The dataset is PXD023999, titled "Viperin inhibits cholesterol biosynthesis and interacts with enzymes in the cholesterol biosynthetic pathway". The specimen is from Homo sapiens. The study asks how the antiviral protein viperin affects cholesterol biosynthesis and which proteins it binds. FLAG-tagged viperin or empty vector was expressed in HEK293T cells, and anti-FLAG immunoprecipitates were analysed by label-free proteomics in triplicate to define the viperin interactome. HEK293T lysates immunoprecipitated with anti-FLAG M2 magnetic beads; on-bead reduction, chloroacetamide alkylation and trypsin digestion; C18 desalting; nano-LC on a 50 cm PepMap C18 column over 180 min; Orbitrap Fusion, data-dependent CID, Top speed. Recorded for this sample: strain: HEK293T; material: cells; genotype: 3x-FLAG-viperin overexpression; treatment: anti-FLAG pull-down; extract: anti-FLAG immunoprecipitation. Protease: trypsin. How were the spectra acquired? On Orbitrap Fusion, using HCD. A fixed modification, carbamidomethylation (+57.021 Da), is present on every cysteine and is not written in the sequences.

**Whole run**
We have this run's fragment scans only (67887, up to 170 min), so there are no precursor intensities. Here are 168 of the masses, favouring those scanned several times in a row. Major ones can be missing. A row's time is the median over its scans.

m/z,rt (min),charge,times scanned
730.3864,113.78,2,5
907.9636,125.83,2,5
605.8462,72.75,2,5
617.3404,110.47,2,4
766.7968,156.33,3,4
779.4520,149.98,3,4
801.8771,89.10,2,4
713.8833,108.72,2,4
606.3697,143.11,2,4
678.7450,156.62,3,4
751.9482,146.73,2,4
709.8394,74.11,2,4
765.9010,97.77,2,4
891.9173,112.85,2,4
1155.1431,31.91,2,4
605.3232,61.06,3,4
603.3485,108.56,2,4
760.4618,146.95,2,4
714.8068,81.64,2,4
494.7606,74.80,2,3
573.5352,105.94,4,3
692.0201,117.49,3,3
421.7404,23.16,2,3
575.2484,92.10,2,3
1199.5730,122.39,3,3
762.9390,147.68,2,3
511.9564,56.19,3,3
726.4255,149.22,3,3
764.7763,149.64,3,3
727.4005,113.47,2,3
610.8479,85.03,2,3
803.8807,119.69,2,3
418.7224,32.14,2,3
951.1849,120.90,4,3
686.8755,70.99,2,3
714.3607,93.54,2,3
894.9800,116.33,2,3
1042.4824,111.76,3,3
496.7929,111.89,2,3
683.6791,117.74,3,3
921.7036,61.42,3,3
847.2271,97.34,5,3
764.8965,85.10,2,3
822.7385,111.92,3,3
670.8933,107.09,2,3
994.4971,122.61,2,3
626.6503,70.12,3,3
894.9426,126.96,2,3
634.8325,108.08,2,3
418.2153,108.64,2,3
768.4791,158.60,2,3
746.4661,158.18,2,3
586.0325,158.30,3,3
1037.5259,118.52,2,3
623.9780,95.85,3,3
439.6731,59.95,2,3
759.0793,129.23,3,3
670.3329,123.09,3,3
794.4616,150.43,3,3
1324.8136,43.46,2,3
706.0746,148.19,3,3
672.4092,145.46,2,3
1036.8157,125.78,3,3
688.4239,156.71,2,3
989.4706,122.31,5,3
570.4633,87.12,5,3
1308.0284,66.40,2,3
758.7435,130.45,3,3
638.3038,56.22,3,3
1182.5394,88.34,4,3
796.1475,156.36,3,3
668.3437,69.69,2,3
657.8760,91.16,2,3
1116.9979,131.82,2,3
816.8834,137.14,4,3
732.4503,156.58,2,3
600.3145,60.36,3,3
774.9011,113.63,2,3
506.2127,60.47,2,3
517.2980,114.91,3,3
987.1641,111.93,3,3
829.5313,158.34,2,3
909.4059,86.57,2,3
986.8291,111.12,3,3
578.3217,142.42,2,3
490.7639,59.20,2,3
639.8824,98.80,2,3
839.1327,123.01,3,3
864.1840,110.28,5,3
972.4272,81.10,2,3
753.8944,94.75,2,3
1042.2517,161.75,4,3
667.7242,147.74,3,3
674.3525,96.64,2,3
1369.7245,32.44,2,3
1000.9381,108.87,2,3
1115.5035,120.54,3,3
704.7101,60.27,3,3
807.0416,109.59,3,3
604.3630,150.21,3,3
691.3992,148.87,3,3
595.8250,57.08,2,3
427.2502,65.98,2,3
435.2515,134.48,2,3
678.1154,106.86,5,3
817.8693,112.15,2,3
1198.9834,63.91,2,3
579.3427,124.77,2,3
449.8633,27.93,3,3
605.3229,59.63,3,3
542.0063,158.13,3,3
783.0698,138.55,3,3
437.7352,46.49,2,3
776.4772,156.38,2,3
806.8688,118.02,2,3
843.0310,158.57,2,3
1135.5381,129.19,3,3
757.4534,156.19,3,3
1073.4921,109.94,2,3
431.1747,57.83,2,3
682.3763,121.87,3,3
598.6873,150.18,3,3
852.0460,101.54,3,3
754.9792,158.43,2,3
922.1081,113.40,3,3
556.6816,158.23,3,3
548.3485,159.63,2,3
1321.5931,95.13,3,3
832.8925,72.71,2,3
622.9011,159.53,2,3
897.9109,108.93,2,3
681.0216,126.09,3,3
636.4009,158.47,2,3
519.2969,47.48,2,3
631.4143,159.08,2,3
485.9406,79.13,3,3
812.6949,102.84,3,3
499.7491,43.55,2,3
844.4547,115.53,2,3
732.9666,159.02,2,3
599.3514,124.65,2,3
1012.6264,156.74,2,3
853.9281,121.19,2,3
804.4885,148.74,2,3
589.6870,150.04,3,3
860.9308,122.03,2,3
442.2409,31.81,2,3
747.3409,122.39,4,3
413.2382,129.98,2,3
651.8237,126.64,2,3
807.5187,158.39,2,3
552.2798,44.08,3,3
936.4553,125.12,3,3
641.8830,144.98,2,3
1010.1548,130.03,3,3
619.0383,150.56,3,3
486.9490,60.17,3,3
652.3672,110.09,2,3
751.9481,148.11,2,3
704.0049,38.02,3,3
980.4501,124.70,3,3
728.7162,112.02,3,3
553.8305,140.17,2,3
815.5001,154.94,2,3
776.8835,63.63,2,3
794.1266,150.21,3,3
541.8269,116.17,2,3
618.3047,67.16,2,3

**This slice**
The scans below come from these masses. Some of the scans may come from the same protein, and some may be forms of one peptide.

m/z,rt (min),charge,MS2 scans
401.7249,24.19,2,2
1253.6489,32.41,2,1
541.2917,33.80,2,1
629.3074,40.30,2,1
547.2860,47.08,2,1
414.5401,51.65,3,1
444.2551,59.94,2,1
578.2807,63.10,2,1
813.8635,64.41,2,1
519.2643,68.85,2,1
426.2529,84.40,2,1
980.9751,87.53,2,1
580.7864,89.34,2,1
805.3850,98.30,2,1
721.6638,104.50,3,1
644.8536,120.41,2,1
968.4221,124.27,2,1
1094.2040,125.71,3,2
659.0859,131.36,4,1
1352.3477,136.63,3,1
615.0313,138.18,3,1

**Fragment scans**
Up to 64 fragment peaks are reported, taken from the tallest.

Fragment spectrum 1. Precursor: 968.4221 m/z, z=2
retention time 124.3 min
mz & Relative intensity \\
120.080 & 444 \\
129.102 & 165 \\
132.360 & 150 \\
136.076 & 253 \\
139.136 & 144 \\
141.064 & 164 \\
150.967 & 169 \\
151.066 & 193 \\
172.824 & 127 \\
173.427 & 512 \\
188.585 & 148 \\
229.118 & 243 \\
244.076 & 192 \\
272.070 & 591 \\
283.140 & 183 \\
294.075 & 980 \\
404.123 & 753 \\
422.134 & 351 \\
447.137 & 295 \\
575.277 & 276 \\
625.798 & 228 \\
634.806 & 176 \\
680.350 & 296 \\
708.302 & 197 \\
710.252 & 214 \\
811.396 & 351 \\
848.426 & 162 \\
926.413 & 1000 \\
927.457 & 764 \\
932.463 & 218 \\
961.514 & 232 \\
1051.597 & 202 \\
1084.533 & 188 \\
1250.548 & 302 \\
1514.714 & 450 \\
Best match: GPQLFHMDPSGTFVQCD
Match confidence: 0.90
Source protein: Proteasome subunit alpha type-5 (PSMA5, P28066)
Identified fragments:
- F immonium, 120.080
- b(3), 283.140
- y(2), 294.075
- y(3)-H2O, 404.123
- y(3), 422.134
- b(6), 680.350
- b(7), 811.396
- b(8), 926.413
- b(14), 1514.714

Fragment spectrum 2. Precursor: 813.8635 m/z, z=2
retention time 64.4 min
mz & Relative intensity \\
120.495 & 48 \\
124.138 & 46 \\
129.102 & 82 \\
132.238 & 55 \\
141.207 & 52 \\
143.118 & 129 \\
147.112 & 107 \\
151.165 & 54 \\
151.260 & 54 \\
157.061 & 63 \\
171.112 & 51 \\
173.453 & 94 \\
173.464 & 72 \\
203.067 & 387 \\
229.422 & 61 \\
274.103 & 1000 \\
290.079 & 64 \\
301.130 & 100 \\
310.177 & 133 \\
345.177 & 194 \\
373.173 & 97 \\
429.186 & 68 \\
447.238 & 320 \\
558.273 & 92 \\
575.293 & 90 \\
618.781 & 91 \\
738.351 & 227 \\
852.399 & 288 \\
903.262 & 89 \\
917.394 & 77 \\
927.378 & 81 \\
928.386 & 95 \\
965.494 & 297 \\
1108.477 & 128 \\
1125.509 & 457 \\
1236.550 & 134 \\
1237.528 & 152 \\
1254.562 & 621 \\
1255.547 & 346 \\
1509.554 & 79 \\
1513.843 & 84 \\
Best match: SDAVECLNYQHYK
Match confidence: 0.99
Source protein: Heterogeneous nuclear ribonucleoprotein K (HNRNPK, P61978)
Identified fragments:
- y(1)-H2O, 129.102
- int(AV-CO), 143.118
- y(1), 147.112
- int(AV), 171.112
- b(2), 203.067
- b(3), 274.103
- int(EC), 290.079
- int(HY), 301.130
- y(2), 310.177
- a(4), 345.177
- b(4), 373.173
- int(YQH), 429.186
- y(3), 447.238
- y(4)-NH3, 558.273
- y(4), 575.293
- y(9)-H2O^2, 618.781
- y(5), 738.351
- y(6), 852.399
- y(7), 965.494
- y(8)-NH3, 1108.477
- y(8), 1125.509
- y(9)-H2O, 1236.550
- y(9)-NH3, 1237.528
- y(9), 1254.562

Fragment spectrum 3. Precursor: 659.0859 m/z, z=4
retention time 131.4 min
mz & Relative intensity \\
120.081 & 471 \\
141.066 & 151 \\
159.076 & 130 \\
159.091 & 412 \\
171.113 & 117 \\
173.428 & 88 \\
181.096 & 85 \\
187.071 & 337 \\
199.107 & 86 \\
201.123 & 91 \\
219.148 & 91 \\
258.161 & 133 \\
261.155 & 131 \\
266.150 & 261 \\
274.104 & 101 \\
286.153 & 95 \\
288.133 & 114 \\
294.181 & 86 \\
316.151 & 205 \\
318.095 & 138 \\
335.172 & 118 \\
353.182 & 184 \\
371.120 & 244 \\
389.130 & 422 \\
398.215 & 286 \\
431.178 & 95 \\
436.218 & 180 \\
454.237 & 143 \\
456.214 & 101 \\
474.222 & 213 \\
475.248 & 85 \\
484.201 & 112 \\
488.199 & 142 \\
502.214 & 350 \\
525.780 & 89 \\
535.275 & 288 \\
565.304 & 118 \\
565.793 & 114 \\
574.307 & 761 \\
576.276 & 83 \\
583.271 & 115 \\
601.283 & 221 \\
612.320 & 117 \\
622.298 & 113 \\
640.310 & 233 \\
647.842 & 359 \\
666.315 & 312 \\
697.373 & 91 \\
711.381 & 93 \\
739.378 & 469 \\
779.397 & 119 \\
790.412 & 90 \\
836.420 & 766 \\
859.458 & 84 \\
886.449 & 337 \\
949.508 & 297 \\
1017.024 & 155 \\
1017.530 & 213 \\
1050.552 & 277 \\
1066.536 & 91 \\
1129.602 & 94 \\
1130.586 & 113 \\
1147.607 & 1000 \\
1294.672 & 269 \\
Best match: ADSDIVPPASTWVFPTLGIMHHNK
Match confidence: 0.99
Source protein: Elongation factor 1-gamma (EEF1G, P26641)
Identified fragments:
- F immonium, 120.081
- a(2), 159.076
- W immonium, 159.091
- int(LG), 171.113
- int(PT-H2O), 181.096
- b(2), 187.071
- int(PT), 199.107
- int(WV-CO), 258.161
- y(2), 261.155
- int(PPA), 266.150
- b(3), 274.104
- int(WV), 286.153
- int(TW), 288.133
- int(VPP), 294.181
- int(SDI), 316.151
- int(DSD), 318.095
- int(PPAS), 353.182
- b(4)-H2O, 371.120
- b(4), 389.130
- y(3), 398.215
- int(DSDI), 431.178
- a(5), 474.222
- b(5)-H2O, 484.201
- b(5), 502.214
- y(9)^2, 525.780
- y(4), 535.275
- y(10)-H2O^2, 565.304
- y(10)-NH3^2, 565.793
- y(10)^2, 574.307
- b(6)-H2O, 583.271
- b(6), 601.283
- int(PPASTW), 640.310
- y(11)^2, 647.842
- y(5), 666.315
- y(12)^2, 697.373
- y(19)^3, 711.381
- y(6), 779.397
- y(13)^2, 790.412
- y(7), 836.420
- y(8), 949.508
- y(18)^2, 1017.024
- y(18)^2 M+1, 1017.530
- y(9), 1050.552
- y(10)-H2O, 1129.602
- y(10)-NH3, 1130.586
- y(10), 1147.607
- y(11), 1294.672

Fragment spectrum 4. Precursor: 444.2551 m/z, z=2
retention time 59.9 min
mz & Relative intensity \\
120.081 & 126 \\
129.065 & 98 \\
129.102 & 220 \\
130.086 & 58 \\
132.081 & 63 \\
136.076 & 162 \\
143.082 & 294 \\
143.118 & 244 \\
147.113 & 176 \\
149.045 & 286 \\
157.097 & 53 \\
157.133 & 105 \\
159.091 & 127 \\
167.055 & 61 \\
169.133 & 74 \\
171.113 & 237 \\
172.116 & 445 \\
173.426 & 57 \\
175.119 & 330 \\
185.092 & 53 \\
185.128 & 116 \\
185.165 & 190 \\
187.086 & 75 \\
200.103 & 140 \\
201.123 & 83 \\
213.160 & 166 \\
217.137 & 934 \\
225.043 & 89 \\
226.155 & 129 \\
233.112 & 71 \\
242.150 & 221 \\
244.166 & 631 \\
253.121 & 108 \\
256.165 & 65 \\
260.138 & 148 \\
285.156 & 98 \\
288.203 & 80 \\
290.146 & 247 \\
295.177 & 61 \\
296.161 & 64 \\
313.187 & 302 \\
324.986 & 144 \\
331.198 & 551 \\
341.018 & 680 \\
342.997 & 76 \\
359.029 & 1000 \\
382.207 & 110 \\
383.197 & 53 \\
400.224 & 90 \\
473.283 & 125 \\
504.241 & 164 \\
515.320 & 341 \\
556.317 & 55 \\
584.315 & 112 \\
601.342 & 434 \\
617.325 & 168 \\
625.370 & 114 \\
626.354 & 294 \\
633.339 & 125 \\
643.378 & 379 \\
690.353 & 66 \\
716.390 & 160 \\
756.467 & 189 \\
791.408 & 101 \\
Best match: MLQAISPK
Match confidence: 0.70
Lower-ranked matches: MLQALSPK, 0.30
Source protein: Choline-phosphate cytidylyltransferase A (PCYT1A, P49585) (or a close relative)
Identified fragments, assuming the first:
- y(1)-H2O, 129.102
- y(1)-NH3, 130.086
- y(1), 147.113
- a(2), 217.137
- y(2)-H2O, 226.155
- y(2), 244.166
- y(3)-H2O, 313.187
- y(3), 331.198
- y(5), 515.320
- y(6)-H2O, 625.370
- y(6)-NH3, 626.354
- y(6), 643.378
- y(7), 756.467

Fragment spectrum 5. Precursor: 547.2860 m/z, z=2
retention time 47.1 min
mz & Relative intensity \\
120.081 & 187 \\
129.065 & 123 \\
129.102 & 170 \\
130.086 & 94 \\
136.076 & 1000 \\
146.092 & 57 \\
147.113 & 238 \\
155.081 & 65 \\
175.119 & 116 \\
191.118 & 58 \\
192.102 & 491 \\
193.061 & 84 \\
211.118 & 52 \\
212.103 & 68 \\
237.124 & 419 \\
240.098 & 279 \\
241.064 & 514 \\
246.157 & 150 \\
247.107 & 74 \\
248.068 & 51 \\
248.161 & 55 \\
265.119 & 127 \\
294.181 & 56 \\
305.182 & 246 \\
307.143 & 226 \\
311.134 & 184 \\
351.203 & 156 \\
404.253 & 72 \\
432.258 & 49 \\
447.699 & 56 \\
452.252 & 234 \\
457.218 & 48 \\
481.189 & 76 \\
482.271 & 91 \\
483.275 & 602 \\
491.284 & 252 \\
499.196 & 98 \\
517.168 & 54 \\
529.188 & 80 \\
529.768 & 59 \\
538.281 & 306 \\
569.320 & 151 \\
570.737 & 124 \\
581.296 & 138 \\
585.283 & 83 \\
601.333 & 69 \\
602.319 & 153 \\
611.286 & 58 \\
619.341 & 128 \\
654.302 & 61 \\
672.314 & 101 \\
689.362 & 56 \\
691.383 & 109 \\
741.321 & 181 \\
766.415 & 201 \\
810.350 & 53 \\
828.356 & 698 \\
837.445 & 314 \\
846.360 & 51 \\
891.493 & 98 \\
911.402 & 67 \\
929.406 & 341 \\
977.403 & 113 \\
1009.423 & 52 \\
Best match: none found
Some peaks fit a peptide that may have been co-isolated: YTSCETGFK (2+, m/z 546.74): y(1) 147.113, b(2) 265.119, y(2) 294.181, y(3) 351.203, y(4) 452.252, y(5) 581.296, y(6) 741.321, y(7) 828.356, y(8) 929.406

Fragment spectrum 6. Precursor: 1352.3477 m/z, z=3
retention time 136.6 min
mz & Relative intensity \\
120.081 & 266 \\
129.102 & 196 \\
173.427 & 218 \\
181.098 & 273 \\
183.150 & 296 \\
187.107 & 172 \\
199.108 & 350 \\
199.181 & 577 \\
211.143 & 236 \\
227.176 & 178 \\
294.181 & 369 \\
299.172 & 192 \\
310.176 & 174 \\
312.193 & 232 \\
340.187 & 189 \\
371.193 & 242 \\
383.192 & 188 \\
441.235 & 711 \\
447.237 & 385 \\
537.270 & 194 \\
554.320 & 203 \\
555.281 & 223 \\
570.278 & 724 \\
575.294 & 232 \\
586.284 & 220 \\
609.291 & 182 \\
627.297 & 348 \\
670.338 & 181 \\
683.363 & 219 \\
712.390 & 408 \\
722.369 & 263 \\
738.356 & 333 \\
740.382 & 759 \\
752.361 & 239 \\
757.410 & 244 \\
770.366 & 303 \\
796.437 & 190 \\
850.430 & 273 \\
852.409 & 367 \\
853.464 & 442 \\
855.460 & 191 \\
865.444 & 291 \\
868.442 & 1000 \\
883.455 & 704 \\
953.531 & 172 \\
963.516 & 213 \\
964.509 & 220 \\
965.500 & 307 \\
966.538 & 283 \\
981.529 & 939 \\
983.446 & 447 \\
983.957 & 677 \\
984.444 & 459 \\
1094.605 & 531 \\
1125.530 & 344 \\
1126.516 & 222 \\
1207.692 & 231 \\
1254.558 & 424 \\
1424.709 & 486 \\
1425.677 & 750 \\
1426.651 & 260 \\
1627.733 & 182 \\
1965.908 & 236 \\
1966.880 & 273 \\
Relative to scan 2, the neutral mass is about 2428.31 Da heavier. Recurring here: that scan's y(2), y(3), y(4), y(5), y(6), y(7), y(8) and y(9).
Best match: IIPTLEEGLQLPSPTATSQLPLESDAVECLNYQHYK
Match confidence: 0.90
Source protein: Heterogeneous nuclear ribonucleoprotein K (HNRNPK, P61978)
Identified fragments:
- y(1)-H2O, 129.102
- a(2), 199.181
- b(2), 227.176
- int(IPT-H2O), 294.181
- int(GLQ), 299.172
- y(2), 310.176
- int(IPT), 312.193
- int(PLE), 340.187
- int(PTAT), 371.193
- int(PSPT), 383.192
- int(PTLE), 441.235
- y(3), 447.237
- int(PSPTAT), 555.281
- int(PTLEE), 570.278
- y(4), 575.294
- int(PTATSQ), 586.284
- int(PTLEEG), 627.297
- y(5), 738.356
- b(7), 796.437
- y(6), 852.409
- b(8), 853.464
- y(7), 965.500
- b(9), 966.538
- y(16)^2, 983.446
- b(10), 1094.605
- y(8), 1125.530
- b(11), 1207.692
- y(9), 1254.558
- y(16), 1965.908

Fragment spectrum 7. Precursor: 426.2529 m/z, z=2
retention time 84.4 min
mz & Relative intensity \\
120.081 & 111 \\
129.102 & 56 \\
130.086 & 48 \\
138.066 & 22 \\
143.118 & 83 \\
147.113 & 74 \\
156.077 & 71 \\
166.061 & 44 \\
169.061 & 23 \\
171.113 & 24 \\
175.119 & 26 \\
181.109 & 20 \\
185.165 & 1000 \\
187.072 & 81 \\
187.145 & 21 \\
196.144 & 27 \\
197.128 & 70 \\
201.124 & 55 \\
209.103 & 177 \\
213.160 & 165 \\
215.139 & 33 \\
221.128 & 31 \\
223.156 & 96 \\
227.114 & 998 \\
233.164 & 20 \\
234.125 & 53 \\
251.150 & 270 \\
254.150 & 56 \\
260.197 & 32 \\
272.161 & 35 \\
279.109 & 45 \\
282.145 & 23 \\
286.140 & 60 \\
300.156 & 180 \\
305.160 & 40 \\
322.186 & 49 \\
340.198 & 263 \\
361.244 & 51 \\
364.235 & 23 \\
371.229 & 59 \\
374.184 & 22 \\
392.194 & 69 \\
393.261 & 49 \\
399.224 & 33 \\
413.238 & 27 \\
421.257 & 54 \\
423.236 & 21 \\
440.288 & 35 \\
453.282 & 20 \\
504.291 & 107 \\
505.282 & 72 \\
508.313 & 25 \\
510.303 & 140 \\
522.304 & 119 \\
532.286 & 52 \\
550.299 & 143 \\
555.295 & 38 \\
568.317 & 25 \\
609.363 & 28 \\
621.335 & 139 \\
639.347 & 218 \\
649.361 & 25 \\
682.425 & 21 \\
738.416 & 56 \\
Best match: LVEGILHA
Match confidence: 0.99
Source protein: TAR DNA-binding protein 43 (TARDBP, Q13148)
Identified fragments:
- int(GI-CO), 143.118
- int(EG-H2O), 169.061
- int(GI), 171.113
- a(2), 185.165
- int(EG), 187.072
- y(2)-H2O, 209.103
- b(2), 213.160
- int(LH-CO), 223.156
- y(2), 227.114
- int(LH), 251.150
- int(EGI-H2O), 282.145
- int(VEG), 286.140
- int(EGI), 300.156
- y(3)-H2O, 322.186
- y(3), 340.198
- int(ILH), 364.235
- a(4), 371.229
- b(4), 399.224
- int(EGIL), 413.238
- int(GILH), 421.257
- y(4), 453.282
- y(5), 510.303
- y(6)-H2O, 621.335
- y(6), 639.347
- y(7), 738.416

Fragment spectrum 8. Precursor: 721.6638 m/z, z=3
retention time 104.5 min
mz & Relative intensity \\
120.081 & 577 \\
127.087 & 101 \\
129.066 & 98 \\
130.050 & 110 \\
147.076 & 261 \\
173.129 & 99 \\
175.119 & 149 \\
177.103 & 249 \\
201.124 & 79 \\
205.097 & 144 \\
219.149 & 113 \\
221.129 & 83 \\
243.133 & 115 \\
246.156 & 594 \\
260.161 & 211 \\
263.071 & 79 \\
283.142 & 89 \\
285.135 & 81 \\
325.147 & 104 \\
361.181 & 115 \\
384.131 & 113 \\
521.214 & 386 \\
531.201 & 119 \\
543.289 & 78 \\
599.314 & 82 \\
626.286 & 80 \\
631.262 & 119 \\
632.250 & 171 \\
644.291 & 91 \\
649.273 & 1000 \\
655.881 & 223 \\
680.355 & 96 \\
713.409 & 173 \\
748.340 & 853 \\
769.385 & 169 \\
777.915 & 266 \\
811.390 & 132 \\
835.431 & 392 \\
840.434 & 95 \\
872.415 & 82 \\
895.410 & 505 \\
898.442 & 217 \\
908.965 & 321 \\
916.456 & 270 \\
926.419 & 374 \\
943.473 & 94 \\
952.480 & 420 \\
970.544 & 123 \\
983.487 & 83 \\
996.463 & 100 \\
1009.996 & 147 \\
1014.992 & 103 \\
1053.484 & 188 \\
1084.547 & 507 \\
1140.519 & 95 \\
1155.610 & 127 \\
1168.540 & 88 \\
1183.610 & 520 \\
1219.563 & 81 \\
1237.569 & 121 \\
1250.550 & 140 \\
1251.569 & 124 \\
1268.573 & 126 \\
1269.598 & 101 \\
Compared with scan 1, this peptide measures about 227.14 Da heavier. Recurring here: that scan's b(3), b(6), b(7) and b(8). Shifted by that mass: that scan's y(2) to 521.214 (y(4) here), y(3) to 649.273 (y(5) here).
Best match: GPQLFHMDPSGTFVQCDAR
Match confidence: 0.99
Source protein: Proteasome subunit alpha type-5 (PSMA5, P28066)
Identified fragments:
- F immonium, 120.081
- a(2), 127.087
- y(1), 175.119
- y(2), 246.156
- b(3), 283.142
- int(FH), 285.135
- y(3), 361.181
- int(HMD), 384.131
- y(4), 521.214
- int(FHMD), 531.201
- b(5), 543.289
- b(12)-NH3^2, 626.286
- y(5)-H2O, 631.262
- y(5)-NH3, 632.250
- y(5), 649.273
- b(6), 680.355
- y(6), 748.340
- b(7), 811.390
- y(7), 895.410
- b(8), 926.419
- y(8), 996.463
- y(9), 1053.484
- y(10), 1140.519
- y(11)-H2O, 1219.563
- y(11), 1237.569
- b(12)-H2O, 1250.550
- b(12)-NH3, 1251.569
- b(12), 1268.573

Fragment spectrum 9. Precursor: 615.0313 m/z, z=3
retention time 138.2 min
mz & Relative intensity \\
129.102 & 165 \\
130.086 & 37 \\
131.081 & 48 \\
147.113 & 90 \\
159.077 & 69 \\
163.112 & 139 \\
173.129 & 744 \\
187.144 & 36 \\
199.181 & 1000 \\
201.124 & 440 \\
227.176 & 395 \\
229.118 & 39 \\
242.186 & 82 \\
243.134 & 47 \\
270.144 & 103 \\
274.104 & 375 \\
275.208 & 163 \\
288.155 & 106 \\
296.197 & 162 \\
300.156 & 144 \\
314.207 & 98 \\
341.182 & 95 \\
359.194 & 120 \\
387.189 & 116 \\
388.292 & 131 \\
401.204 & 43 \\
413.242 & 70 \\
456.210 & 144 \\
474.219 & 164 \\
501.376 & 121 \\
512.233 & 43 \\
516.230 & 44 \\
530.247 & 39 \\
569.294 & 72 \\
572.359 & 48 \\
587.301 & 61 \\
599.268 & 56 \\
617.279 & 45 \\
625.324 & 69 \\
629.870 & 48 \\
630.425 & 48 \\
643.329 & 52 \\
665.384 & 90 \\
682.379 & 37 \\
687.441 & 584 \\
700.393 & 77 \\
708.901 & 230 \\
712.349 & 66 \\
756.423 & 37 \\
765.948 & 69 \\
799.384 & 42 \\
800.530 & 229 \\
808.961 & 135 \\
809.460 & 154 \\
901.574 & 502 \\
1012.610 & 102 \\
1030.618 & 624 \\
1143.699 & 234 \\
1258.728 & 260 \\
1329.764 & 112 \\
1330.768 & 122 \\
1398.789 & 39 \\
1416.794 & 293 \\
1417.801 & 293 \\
Best match: ILSISADIETIGEILKK
Match confidence: 0.99
Source protein: Heterogeneous nuclear ribonucleoprotein K (HNRNPK, P61978)
Identified fragments:
- y(1)-H2O, 129.102
- y(1)-NH3, 130.086
- int(SA-CO), 131.081
- y(1), 147.113
- int(SA), 159.077
- int(LS-CO), 173.129
- a(2), 199.181
- int(LS), 201.124
- b(2), 227.176
- int(DI), 229.118
- int(LK), 242.186
- int(IE), 243.134
- int(SIS-H2O), 270.144
- int(SAD), 274.104
- y(2), 275.208
- int(SIS), 288.155
- b(3)-H2O, 296.197
- int(ADI), 300.156
- b(3), 314.207
- int(SISA), 359.194
- int(ISAD), 387.189
- y(3), 388.292
- int(ETIG), 401.204
- int(IGEI), 413.242
- y(4), 501.376
- y(10)^2, 572.359
- y(11)^2, 629.870
- y(5), 630.425
- y(12)^2, 665.384
- b(7)-H2O, 682.379
- y(6), 687.441
- b(7), 700.393
- y(13)^2, 708.901
- y(7), 800.530
- y(15)^2, 808.961
- y(15)^2 M+1, 809.460
- y(8), 901.574
- y(9)-H2O, 1012.610
- y(9), 1030.618
- y(10), 1143.699
- y(11), 1258.728
- y(12), 1329.764
- y(12) M+1, 1330.768
- y(13)-H2O, 1398.789
- y(13), 1416.794
- y(13) M+1, 1417.801

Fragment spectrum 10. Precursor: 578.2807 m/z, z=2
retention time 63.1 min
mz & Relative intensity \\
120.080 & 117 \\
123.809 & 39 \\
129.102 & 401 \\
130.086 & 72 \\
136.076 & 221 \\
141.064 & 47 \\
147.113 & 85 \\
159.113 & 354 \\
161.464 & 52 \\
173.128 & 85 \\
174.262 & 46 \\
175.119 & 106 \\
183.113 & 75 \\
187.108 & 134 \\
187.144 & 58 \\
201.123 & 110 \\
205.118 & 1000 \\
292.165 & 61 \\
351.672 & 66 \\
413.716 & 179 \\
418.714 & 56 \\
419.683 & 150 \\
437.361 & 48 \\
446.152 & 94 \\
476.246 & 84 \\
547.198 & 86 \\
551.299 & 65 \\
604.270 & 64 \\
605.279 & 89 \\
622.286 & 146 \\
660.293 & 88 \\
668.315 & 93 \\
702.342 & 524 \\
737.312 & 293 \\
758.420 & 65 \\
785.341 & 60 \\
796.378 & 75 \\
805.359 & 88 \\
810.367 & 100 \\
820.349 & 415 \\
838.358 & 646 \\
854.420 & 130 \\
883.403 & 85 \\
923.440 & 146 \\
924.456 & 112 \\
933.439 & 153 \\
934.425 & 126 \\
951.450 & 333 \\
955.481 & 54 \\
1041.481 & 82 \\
Best match: KYSNEDTLSV
Match confidence: 0.99
Source protein: Elongation factor 1-gamma (EEF1G, P26641)
Identified fragments:
- Y immonium, 136.076
- int(LS-CO), 173.128
- int(LS-H2O), 183.113
- y(2)-H2O, 187.108
- int(LS), 201.123
- y(2), 205.118
- b(2), 292.165
- b(7)^2, 419.683
- int(SNED), 446.152
- b(5)-H2O, 604.270
- b(5), 622.286
- b(6), 737.312
- a(7), 810.367
- b(7)-H2O, 820.349
- b(7), 838.358
- b(8)-H2O, 933.439
- b(8)-NH3, 934.425
- b(8), 951.450

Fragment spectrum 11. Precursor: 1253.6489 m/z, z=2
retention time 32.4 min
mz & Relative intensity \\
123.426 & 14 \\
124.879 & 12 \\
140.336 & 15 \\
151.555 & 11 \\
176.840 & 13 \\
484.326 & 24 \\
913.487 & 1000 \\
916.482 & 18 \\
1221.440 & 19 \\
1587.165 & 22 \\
Best match: no peptide assigned

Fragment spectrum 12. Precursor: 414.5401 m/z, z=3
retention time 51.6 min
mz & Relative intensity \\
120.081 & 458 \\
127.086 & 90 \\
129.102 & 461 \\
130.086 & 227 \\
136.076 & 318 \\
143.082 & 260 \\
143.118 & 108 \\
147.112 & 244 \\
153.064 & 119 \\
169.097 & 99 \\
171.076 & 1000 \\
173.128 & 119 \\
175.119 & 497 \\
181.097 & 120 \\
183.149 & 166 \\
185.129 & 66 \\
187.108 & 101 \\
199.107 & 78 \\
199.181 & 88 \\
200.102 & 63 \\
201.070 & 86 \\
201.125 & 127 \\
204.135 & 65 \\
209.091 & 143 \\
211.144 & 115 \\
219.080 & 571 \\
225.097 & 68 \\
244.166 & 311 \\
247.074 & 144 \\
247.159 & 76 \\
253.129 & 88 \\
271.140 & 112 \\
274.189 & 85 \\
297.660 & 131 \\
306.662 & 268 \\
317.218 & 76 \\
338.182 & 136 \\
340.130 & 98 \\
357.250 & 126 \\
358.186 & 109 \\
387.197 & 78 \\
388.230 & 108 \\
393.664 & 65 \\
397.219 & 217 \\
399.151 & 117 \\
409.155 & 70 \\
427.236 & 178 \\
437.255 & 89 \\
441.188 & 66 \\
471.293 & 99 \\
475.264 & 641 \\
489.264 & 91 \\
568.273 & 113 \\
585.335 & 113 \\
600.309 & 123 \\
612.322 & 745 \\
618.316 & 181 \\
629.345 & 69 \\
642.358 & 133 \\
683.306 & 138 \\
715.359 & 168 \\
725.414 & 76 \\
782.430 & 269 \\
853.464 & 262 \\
Best match: DMAAAGLHSNVR
Match confidence: 0.99
Source protein: Anaphase-promoting complex subunit 7 (ANAPC7, Q9UJX3)
Identified fragments:
- y(1), 175.119
- int(AAG), 200.102
- a(2), 219.080
- b(2), 247.074
- int(AAAG), 271.140
- y(2), 274.189
- y(5)-H2O^2, 297.660
- y(5)^2, 306.662
- int(LHS), 338.182
- y(3), 388.230
- y(8)^2, 427.236
- y(4), 475.264
- y(10)-H2O^2, 489.264
- y(5), 612.322
- y(6), 725.414
- y(7), 782.430
- y(8), 853.464

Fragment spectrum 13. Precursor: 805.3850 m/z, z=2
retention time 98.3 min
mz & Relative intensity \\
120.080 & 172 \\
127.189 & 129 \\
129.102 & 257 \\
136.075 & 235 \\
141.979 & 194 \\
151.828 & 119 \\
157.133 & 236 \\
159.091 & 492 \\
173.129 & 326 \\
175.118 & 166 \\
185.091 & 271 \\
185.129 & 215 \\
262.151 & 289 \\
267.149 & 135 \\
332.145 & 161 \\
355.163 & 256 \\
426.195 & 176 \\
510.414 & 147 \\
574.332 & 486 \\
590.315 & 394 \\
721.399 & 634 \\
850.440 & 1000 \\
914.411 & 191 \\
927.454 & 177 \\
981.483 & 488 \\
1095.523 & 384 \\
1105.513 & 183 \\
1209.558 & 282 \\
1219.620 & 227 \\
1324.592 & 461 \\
Best match: ALTDNNMEFAQISR
Match confidence: 0.99
Source protein: E3 ubiquitin-protein ligase SHPRH (SHPRH, Q149N8)
Identified fragments:
- F immonium, 120.080
- a(2), 157.133
- y(1), 175.118
- b(2), 185.129
- y(2), 262.151
- y(5), 574.332
- y(6), 721.399
- y(7), 850.440
- y(8), 981.483
- y(9), 1095.523
- y(10), 1209.558
- y(11), 1324.592

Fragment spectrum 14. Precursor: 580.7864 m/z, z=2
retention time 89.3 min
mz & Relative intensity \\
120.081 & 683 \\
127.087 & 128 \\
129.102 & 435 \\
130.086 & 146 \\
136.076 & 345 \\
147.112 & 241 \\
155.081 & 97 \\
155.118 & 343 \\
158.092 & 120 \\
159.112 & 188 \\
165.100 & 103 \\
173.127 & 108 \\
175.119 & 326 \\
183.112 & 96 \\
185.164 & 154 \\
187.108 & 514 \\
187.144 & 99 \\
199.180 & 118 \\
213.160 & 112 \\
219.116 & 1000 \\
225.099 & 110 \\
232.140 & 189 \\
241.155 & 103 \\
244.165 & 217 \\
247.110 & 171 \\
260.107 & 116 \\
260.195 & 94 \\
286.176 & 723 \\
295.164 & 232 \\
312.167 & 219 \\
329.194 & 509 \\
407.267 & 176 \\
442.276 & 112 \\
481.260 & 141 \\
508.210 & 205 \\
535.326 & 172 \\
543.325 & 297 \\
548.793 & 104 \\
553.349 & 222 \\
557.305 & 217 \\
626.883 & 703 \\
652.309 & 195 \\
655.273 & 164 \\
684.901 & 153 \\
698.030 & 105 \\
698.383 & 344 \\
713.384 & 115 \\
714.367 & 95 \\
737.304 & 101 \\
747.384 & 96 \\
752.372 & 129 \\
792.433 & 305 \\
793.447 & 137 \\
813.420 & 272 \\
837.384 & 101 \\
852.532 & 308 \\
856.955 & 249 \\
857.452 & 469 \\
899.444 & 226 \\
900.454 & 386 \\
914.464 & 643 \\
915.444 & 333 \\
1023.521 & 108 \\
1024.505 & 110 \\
Best match: M[Oxidation]VTDYGAFIK
Match confidence: 0.99
Source protein: Zinc finger CCHC domain-containing protein 17 (ZCCHC17, Q9NP64)
Identified fragments:
- F immonium, 120.081
- y(1)-H2O, 129.102
- y(1)-NH3, 130.086
- Y immonium, 136.076
- y(1), 147.112
- b(2)-CH4SO, 183.112
- a(2), 219.116
- b(2), 247.110
- y(2), 260.195
- y(3), 407.267
- y(5), 535.326
- y(6), 698.383
- y(7), 813.420
- y(8), 914.464

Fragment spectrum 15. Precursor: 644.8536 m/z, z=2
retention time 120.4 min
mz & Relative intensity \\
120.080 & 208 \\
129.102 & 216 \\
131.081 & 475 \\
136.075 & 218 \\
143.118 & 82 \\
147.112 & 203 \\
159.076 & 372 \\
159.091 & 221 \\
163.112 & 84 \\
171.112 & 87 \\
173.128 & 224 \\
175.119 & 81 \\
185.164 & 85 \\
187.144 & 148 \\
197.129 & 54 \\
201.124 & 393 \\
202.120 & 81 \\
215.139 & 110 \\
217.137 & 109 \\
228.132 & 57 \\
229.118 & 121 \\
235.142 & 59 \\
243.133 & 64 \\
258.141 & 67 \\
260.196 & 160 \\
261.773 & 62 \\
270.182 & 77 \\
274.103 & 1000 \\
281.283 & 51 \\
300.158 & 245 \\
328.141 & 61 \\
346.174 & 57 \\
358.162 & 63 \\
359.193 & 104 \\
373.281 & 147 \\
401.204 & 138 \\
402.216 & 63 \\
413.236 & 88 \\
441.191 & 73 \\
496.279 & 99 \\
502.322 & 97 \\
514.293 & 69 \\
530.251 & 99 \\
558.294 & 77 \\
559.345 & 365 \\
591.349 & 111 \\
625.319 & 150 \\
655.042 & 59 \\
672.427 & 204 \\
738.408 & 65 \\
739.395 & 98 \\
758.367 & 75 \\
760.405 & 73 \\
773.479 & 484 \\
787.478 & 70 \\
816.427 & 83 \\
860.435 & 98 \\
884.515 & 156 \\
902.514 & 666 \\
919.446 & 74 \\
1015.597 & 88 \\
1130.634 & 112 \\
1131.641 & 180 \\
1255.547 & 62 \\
Best match: SADIETIGEILK
Match confidence: 0.99
Source protein: Heterogeneous nuclear ribonucleoprotein K (HNRNPK, P61978)
Identified fragments:
- y(1)-H2O, 129.102
- a(2), 131.081
- int(IG-CO), 143.118
- y(1), 147.112
- b(2), 159.076
- int(IG), 171.112
- int(TI-CO), 187.144
- int(TI-H2O), 197.129
- int(DI-CO), 201.124
- int(TI), 215.139
- int(DI), 229.118
- int(IE), 243.133
- y(2), 260.196
- b(3), 274.103
- int(DIE), 358.162
- y(3), 373.281
- int(ETIG), 401.204
- int(IGEI), 413.236
- y(4), 502.322
- y(5), 559.345
- y(6), 672.427
- y(7), 773.479
- y(8)-H2O, 884.515
- y(8), 902.514
- y(9), 1015.597
- y(10), 1130.634

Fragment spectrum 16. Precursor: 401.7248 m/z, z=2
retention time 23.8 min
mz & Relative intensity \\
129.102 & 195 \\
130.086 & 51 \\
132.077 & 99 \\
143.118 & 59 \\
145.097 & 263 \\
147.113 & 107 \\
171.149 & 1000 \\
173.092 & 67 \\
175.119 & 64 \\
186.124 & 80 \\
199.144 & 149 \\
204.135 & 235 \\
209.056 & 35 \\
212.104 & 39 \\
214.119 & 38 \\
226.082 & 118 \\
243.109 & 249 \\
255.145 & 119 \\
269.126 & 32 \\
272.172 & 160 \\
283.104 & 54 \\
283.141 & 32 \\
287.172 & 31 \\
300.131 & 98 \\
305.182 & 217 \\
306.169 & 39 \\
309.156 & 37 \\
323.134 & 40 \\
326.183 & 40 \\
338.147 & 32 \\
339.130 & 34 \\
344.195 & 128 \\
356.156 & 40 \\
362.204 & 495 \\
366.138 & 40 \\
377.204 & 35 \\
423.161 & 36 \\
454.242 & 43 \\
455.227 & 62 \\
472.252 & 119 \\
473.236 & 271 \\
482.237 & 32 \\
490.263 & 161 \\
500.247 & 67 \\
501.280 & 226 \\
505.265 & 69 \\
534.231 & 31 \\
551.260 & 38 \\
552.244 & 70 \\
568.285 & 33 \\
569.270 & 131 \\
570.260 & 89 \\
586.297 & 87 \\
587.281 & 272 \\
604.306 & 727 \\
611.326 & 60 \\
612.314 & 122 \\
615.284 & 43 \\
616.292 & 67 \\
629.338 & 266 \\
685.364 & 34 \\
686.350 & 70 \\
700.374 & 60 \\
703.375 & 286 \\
Best match: VVNQGTGK
Match confidence: 0.99
Source protein: Zinc finger CCHC domain-containing protein 17 (ZCCHC17, Q9NP64)
Identified fragments:
- y(1)-H2O, 129.102
- y(1)-NH3, 130.086
- y(1), 147.113
- a(2), 171.149
- y(4)-NH3^2, 173.092
- y(2)-H2O, 186.124
- b(2), 199.144
- y(2), 204.135
- int(VN), 214.119
- int(NQ), 243.109
- y(3)-H2O, 287.172
- int(NQG), 300.131
- y(3), 305.182
- y(4)-H2O, 344.195
- y(4), 362.204
- y(5)-H2O, 472.252
- y(5)-NH3, 473.236
- y(5), 490.263
- y(6)-H2O, 586.297
- y(6)-NH3, 587.281
- y(6), 604.306
- y(7)-H2O, 685.364
- y(7)-NH3, 686.350
- y(7), 703.375

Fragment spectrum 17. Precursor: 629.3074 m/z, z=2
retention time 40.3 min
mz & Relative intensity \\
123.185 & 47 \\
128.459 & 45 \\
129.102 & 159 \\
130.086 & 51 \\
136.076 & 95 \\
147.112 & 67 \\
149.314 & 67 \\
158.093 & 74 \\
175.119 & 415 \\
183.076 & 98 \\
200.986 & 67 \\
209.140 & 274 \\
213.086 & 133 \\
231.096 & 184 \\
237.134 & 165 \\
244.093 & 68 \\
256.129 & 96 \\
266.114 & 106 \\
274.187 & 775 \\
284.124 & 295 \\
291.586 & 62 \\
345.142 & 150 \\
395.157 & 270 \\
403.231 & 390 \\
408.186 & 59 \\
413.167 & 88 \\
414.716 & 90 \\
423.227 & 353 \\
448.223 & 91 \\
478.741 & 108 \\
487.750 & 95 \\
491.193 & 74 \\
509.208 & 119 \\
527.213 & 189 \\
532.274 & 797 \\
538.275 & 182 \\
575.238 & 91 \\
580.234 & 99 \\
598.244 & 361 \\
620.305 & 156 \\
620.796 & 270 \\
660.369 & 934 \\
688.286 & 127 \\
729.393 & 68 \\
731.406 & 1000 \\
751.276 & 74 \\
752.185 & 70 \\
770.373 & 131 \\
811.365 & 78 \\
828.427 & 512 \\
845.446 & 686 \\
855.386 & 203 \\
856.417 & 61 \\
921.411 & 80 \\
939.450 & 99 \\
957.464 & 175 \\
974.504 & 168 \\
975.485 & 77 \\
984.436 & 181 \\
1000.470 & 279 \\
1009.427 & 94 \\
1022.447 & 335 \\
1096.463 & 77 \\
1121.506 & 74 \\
Best match: [Gln->pyro-Glu]-QATENAKEEVR
Match confidence: 0.99
Source protein: Elongation factor 1-gamma (EEF1G, P26641)
Identified fragments:
- y(1)-NH3, 158.093
- y(1), 175.119
- b(2), 183.076
- int(TE-H2O), 213.086
- int(TE), 231.096
- int(EN), 244.093
- a(3), 256.129
- b(3)-H2O, 266.114
- y(2), 274.187
- b(3), 284.124
- int(TEN), 345.142
- b(4)-H2O, 395.157
- y(3), 403.231
- b(4), 413.167
- y(7)-NH3^2, 414.716
- y(7)^2, 423.227
- y(8)-H2O^2, 478.741
- y(8)^2, 487.750
- b(5)-H2O, 509.208
- b(5), 527.213
- y(4), 532.274
- y(9)^2, 538.275
- b(6)-H2O, 580.234
- b(6), 598.244
- p-H2O^2, 620.305
- p-NH3^2, 620.796
- y(5), 660.369
- y(6), 731.406
- y(7)-NH3, 828.427
- y(7), 845.446
- b(8), 855.386
- y(8)-NH3, 957.464
- y(8), 974.504
- b(9), 984.436
Probably mixed in: HVTSEQEWDK (2+, m/z 629.79): y(1) 147.112, b(2) 237.134, y(3) 448.223, b(7) 811.365, y(8) 1022.447, y(9) 1121.506

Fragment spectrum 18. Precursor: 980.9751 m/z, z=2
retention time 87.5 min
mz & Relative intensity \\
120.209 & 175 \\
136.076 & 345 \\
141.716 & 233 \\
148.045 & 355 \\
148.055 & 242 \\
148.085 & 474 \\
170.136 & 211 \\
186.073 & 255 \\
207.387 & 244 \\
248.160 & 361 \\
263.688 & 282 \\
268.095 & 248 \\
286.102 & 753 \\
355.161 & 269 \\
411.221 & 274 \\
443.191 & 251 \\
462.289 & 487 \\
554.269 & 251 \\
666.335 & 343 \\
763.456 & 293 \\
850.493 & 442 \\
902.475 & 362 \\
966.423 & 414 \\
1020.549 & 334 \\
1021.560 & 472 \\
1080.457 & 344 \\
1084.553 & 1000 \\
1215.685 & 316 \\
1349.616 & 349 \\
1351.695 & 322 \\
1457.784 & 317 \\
Best match: no confident match

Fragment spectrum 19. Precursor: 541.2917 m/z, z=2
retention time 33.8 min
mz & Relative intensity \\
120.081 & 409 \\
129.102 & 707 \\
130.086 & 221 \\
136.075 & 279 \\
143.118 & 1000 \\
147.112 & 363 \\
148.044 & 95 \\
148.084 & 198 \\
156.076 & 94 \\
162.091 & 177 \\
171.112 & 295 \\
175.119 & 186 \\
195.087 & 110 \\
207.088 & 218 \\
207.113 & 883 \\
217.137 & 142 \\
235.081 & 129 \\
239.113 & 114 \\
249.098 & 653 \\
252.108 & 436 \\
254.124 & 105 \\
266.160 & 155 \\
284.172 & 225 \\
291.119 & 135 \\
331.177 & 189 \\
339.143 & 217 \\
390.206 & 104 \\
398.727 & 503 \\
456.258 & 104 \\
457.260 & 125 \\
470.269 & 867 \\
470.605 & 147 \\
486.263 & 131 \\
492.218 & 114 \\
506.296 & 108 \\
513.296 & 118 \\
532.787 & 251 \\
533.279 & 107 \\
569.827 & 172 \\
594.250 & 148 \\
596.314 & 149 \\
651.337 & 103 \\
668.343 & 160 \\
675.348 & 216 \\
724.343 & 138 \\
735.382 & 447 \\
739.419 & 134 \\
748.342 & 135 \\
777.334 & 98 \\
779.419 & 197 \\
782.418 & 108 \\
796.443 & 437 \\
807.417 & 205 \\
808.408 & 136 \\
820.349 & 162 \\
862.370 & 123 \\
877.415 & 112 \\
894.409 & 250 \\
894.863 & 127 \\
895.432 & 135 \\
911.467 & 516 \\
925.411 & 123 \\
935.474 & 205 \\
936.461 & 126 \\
Best match: GLDGPRPNQK
Match confidence: 0.99
Source protein: Lipopolysaccharide-responsive and beige-like anchor protein (LRBA, P50851)
Identified fragments:
- y(1)-H2O, 129.102
- y(1)-NH3, 130.086
- a(2), 143.118
- y(1), 147.112
- b(2), 171.112
- y(7)-NH3^2, 390.206
- y(7)^2, 398.727
- y(4), 486.263
- b(6), 596.314
- b(7)-H2O, 675.348
- y(6), 739.419
- y(7)-NH3, 779.419
- y(7), 796.443
- b(8), 807.417
- y(8), 911.467
- b(9), 935.474

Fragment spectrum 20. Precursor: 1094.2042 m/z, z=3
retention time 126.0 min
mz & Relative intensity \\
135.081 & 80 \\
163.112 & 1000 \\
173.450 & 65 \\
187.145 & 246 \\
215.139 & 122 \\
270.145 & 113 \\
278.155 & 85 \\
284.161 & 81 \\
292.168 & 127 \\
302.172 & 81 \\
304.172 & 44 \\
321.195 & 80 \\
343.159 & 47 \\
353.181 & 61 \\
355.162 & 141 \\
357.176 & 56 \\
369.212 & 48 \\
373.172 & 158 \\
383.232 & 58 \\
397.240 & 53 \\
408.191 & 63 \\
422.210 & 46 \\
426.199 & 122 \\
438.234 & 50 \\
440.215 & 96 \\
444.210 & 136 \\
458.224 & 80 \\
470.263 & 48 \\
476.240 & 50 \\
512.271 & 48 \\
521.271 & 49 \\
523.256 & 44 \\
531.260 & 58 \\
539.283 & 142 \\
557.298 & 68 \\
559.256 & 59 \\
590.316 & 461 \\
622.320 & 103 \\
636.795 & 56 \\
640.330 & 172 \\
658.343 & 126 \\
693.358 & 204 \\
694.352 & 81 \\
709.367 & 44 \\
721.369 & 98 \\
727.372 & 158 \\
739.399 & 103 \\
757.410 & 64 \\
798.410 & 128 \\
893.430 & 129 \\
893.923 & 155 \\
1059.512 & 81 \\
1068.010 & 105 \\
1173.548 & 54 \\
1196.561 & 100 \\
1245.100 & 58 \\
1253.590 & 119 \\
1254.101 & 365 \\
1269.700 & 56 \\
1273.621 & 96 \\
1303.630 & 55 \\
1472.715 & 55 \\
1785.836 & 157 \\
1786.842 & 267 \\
Best match: not identified

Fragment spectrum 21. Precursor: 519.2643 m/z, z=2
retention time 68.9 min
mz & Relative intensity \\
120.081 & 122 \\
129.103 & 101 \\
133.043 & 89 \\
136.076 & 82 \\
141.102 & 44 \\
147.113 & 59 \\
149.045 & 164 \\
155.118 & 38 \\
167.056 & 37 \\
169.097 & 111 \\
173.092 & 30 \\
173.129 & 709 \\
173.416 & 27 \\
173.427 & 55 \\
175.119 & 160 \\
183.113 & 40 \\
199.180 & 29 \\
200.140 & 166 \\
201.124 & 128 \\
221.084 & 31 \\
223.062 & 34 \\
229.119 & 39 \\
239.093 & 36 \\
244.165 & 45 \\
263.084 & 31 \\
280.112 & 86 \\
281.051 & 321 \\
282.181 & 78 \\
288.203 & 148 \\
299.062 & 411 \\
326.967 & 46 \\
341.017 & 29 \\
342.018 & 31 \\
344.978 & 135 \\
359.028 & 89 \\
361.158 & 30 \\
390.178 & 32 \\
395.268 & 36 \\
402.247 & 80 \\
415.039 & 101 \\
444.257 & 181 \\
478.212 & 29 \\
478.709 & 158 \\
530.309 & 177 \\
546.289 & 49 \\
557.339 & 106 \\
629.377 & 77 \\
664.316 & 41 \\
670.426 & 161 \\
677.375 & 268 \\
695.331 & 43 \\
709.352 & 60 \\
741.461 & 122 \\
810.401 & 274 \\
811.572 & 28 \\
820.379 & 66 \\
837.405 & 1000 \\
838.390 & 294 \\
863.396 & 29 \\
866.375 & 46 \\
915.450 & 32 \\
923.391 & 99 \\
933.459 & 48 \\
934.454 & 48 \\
Best match: TVCFQNLR
Match confidence: 0.99
Source protein: Cytoplasmic FMR1-interacting protein 1 (CYFIP1, Q7L576)
Identified fragments:
- F immonium, 120.081
- C(cam) immonium, 133.043
- a(2), 173.129
- y(1), 175.119
- b(2)-H2O, 183.113
- b(2), 201.124
- y(2), 288.203
- b(3), 361.158
- int(FQN), 390.178
- y(3), 402.247
- y(4), 530.309
- y(5), 677.375
- y(6)-NH3, 820.379
- y(6), 837.405

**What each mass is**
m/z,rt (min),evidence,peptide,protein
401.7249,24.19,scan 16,VVNQGTGK,ZCCHC17
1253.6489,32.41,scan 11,unknown,-
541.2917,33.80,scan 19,GLDGPRPNQK,LRBA
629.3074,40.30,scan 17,[Gln->pyro-Glu]-QATENAKEEVR,EEF1G
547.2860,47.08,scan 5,unknown,-
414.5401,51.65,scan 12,DMAAAGLHSNVR,ANAPC7
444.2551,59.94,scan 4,MLQAISPK (I or L uncertain),PCYT1A (or a close relative)
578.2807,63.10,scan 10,KYSNEDTLSV,EEF1G
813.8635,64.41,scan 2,SDAVECLNYQHYK,HNRNPK
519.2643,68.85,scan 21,TVCFQNLR,CYFIP1
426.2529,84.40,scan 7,LVEGILHA,TARDBP
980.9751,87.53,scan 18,unknown,-
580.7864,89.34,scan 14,M[Oxidation]VTDYGAFIK,ZCCHC17
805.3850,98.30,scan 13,ALTDNNMEFAQISR,SHPRH
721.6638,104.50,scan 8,GPQLFHMDPSGTFVQCDAR,PSMA5
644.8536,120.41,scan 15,SADIETIGEILK,HNRNPK
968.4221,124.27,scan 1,GPQLFHMDPSGTFVQCD,PSMA5
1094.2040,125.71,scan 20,unknown,-
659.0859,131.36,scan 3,ADSDIVPPASTWVFPTLGIMHHNK,EEF1G
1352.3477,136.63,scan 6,IIPTLEEGLQLPSPTATSQLPLESDAVECLNYQHYK,HNRNPK
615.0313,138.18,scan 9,ILSISADIETIGEILKK,HNRNPK

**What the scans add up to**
- Scans 1 and 8: 2 peptides of Proteasome subunit alpha type-5 (PSMA5, P28066). These scans cover residues 150-168 of its 241 residues.
- Scans 2, 6, 9 and 15: 4 peptides of Heterogeneous nuclear ribonucleoprotein K (HNRNPK, P61978). These scans cover residues 87-139 of its 463 residues.
- Scans 3, 10 and 17: 3 peptides of Elongation factor 1-gamma (EEF1G, P26641). These scans cover residues 102-136 and 296-305 of its 437 residues.
- Scans 14 and 16: 2 peptides of Zinc finger CCHC domain-containing protein 17 (ZCCHC17, Q9NP64). These scans cover residues 25-34 and 89-96 of its 241 residues.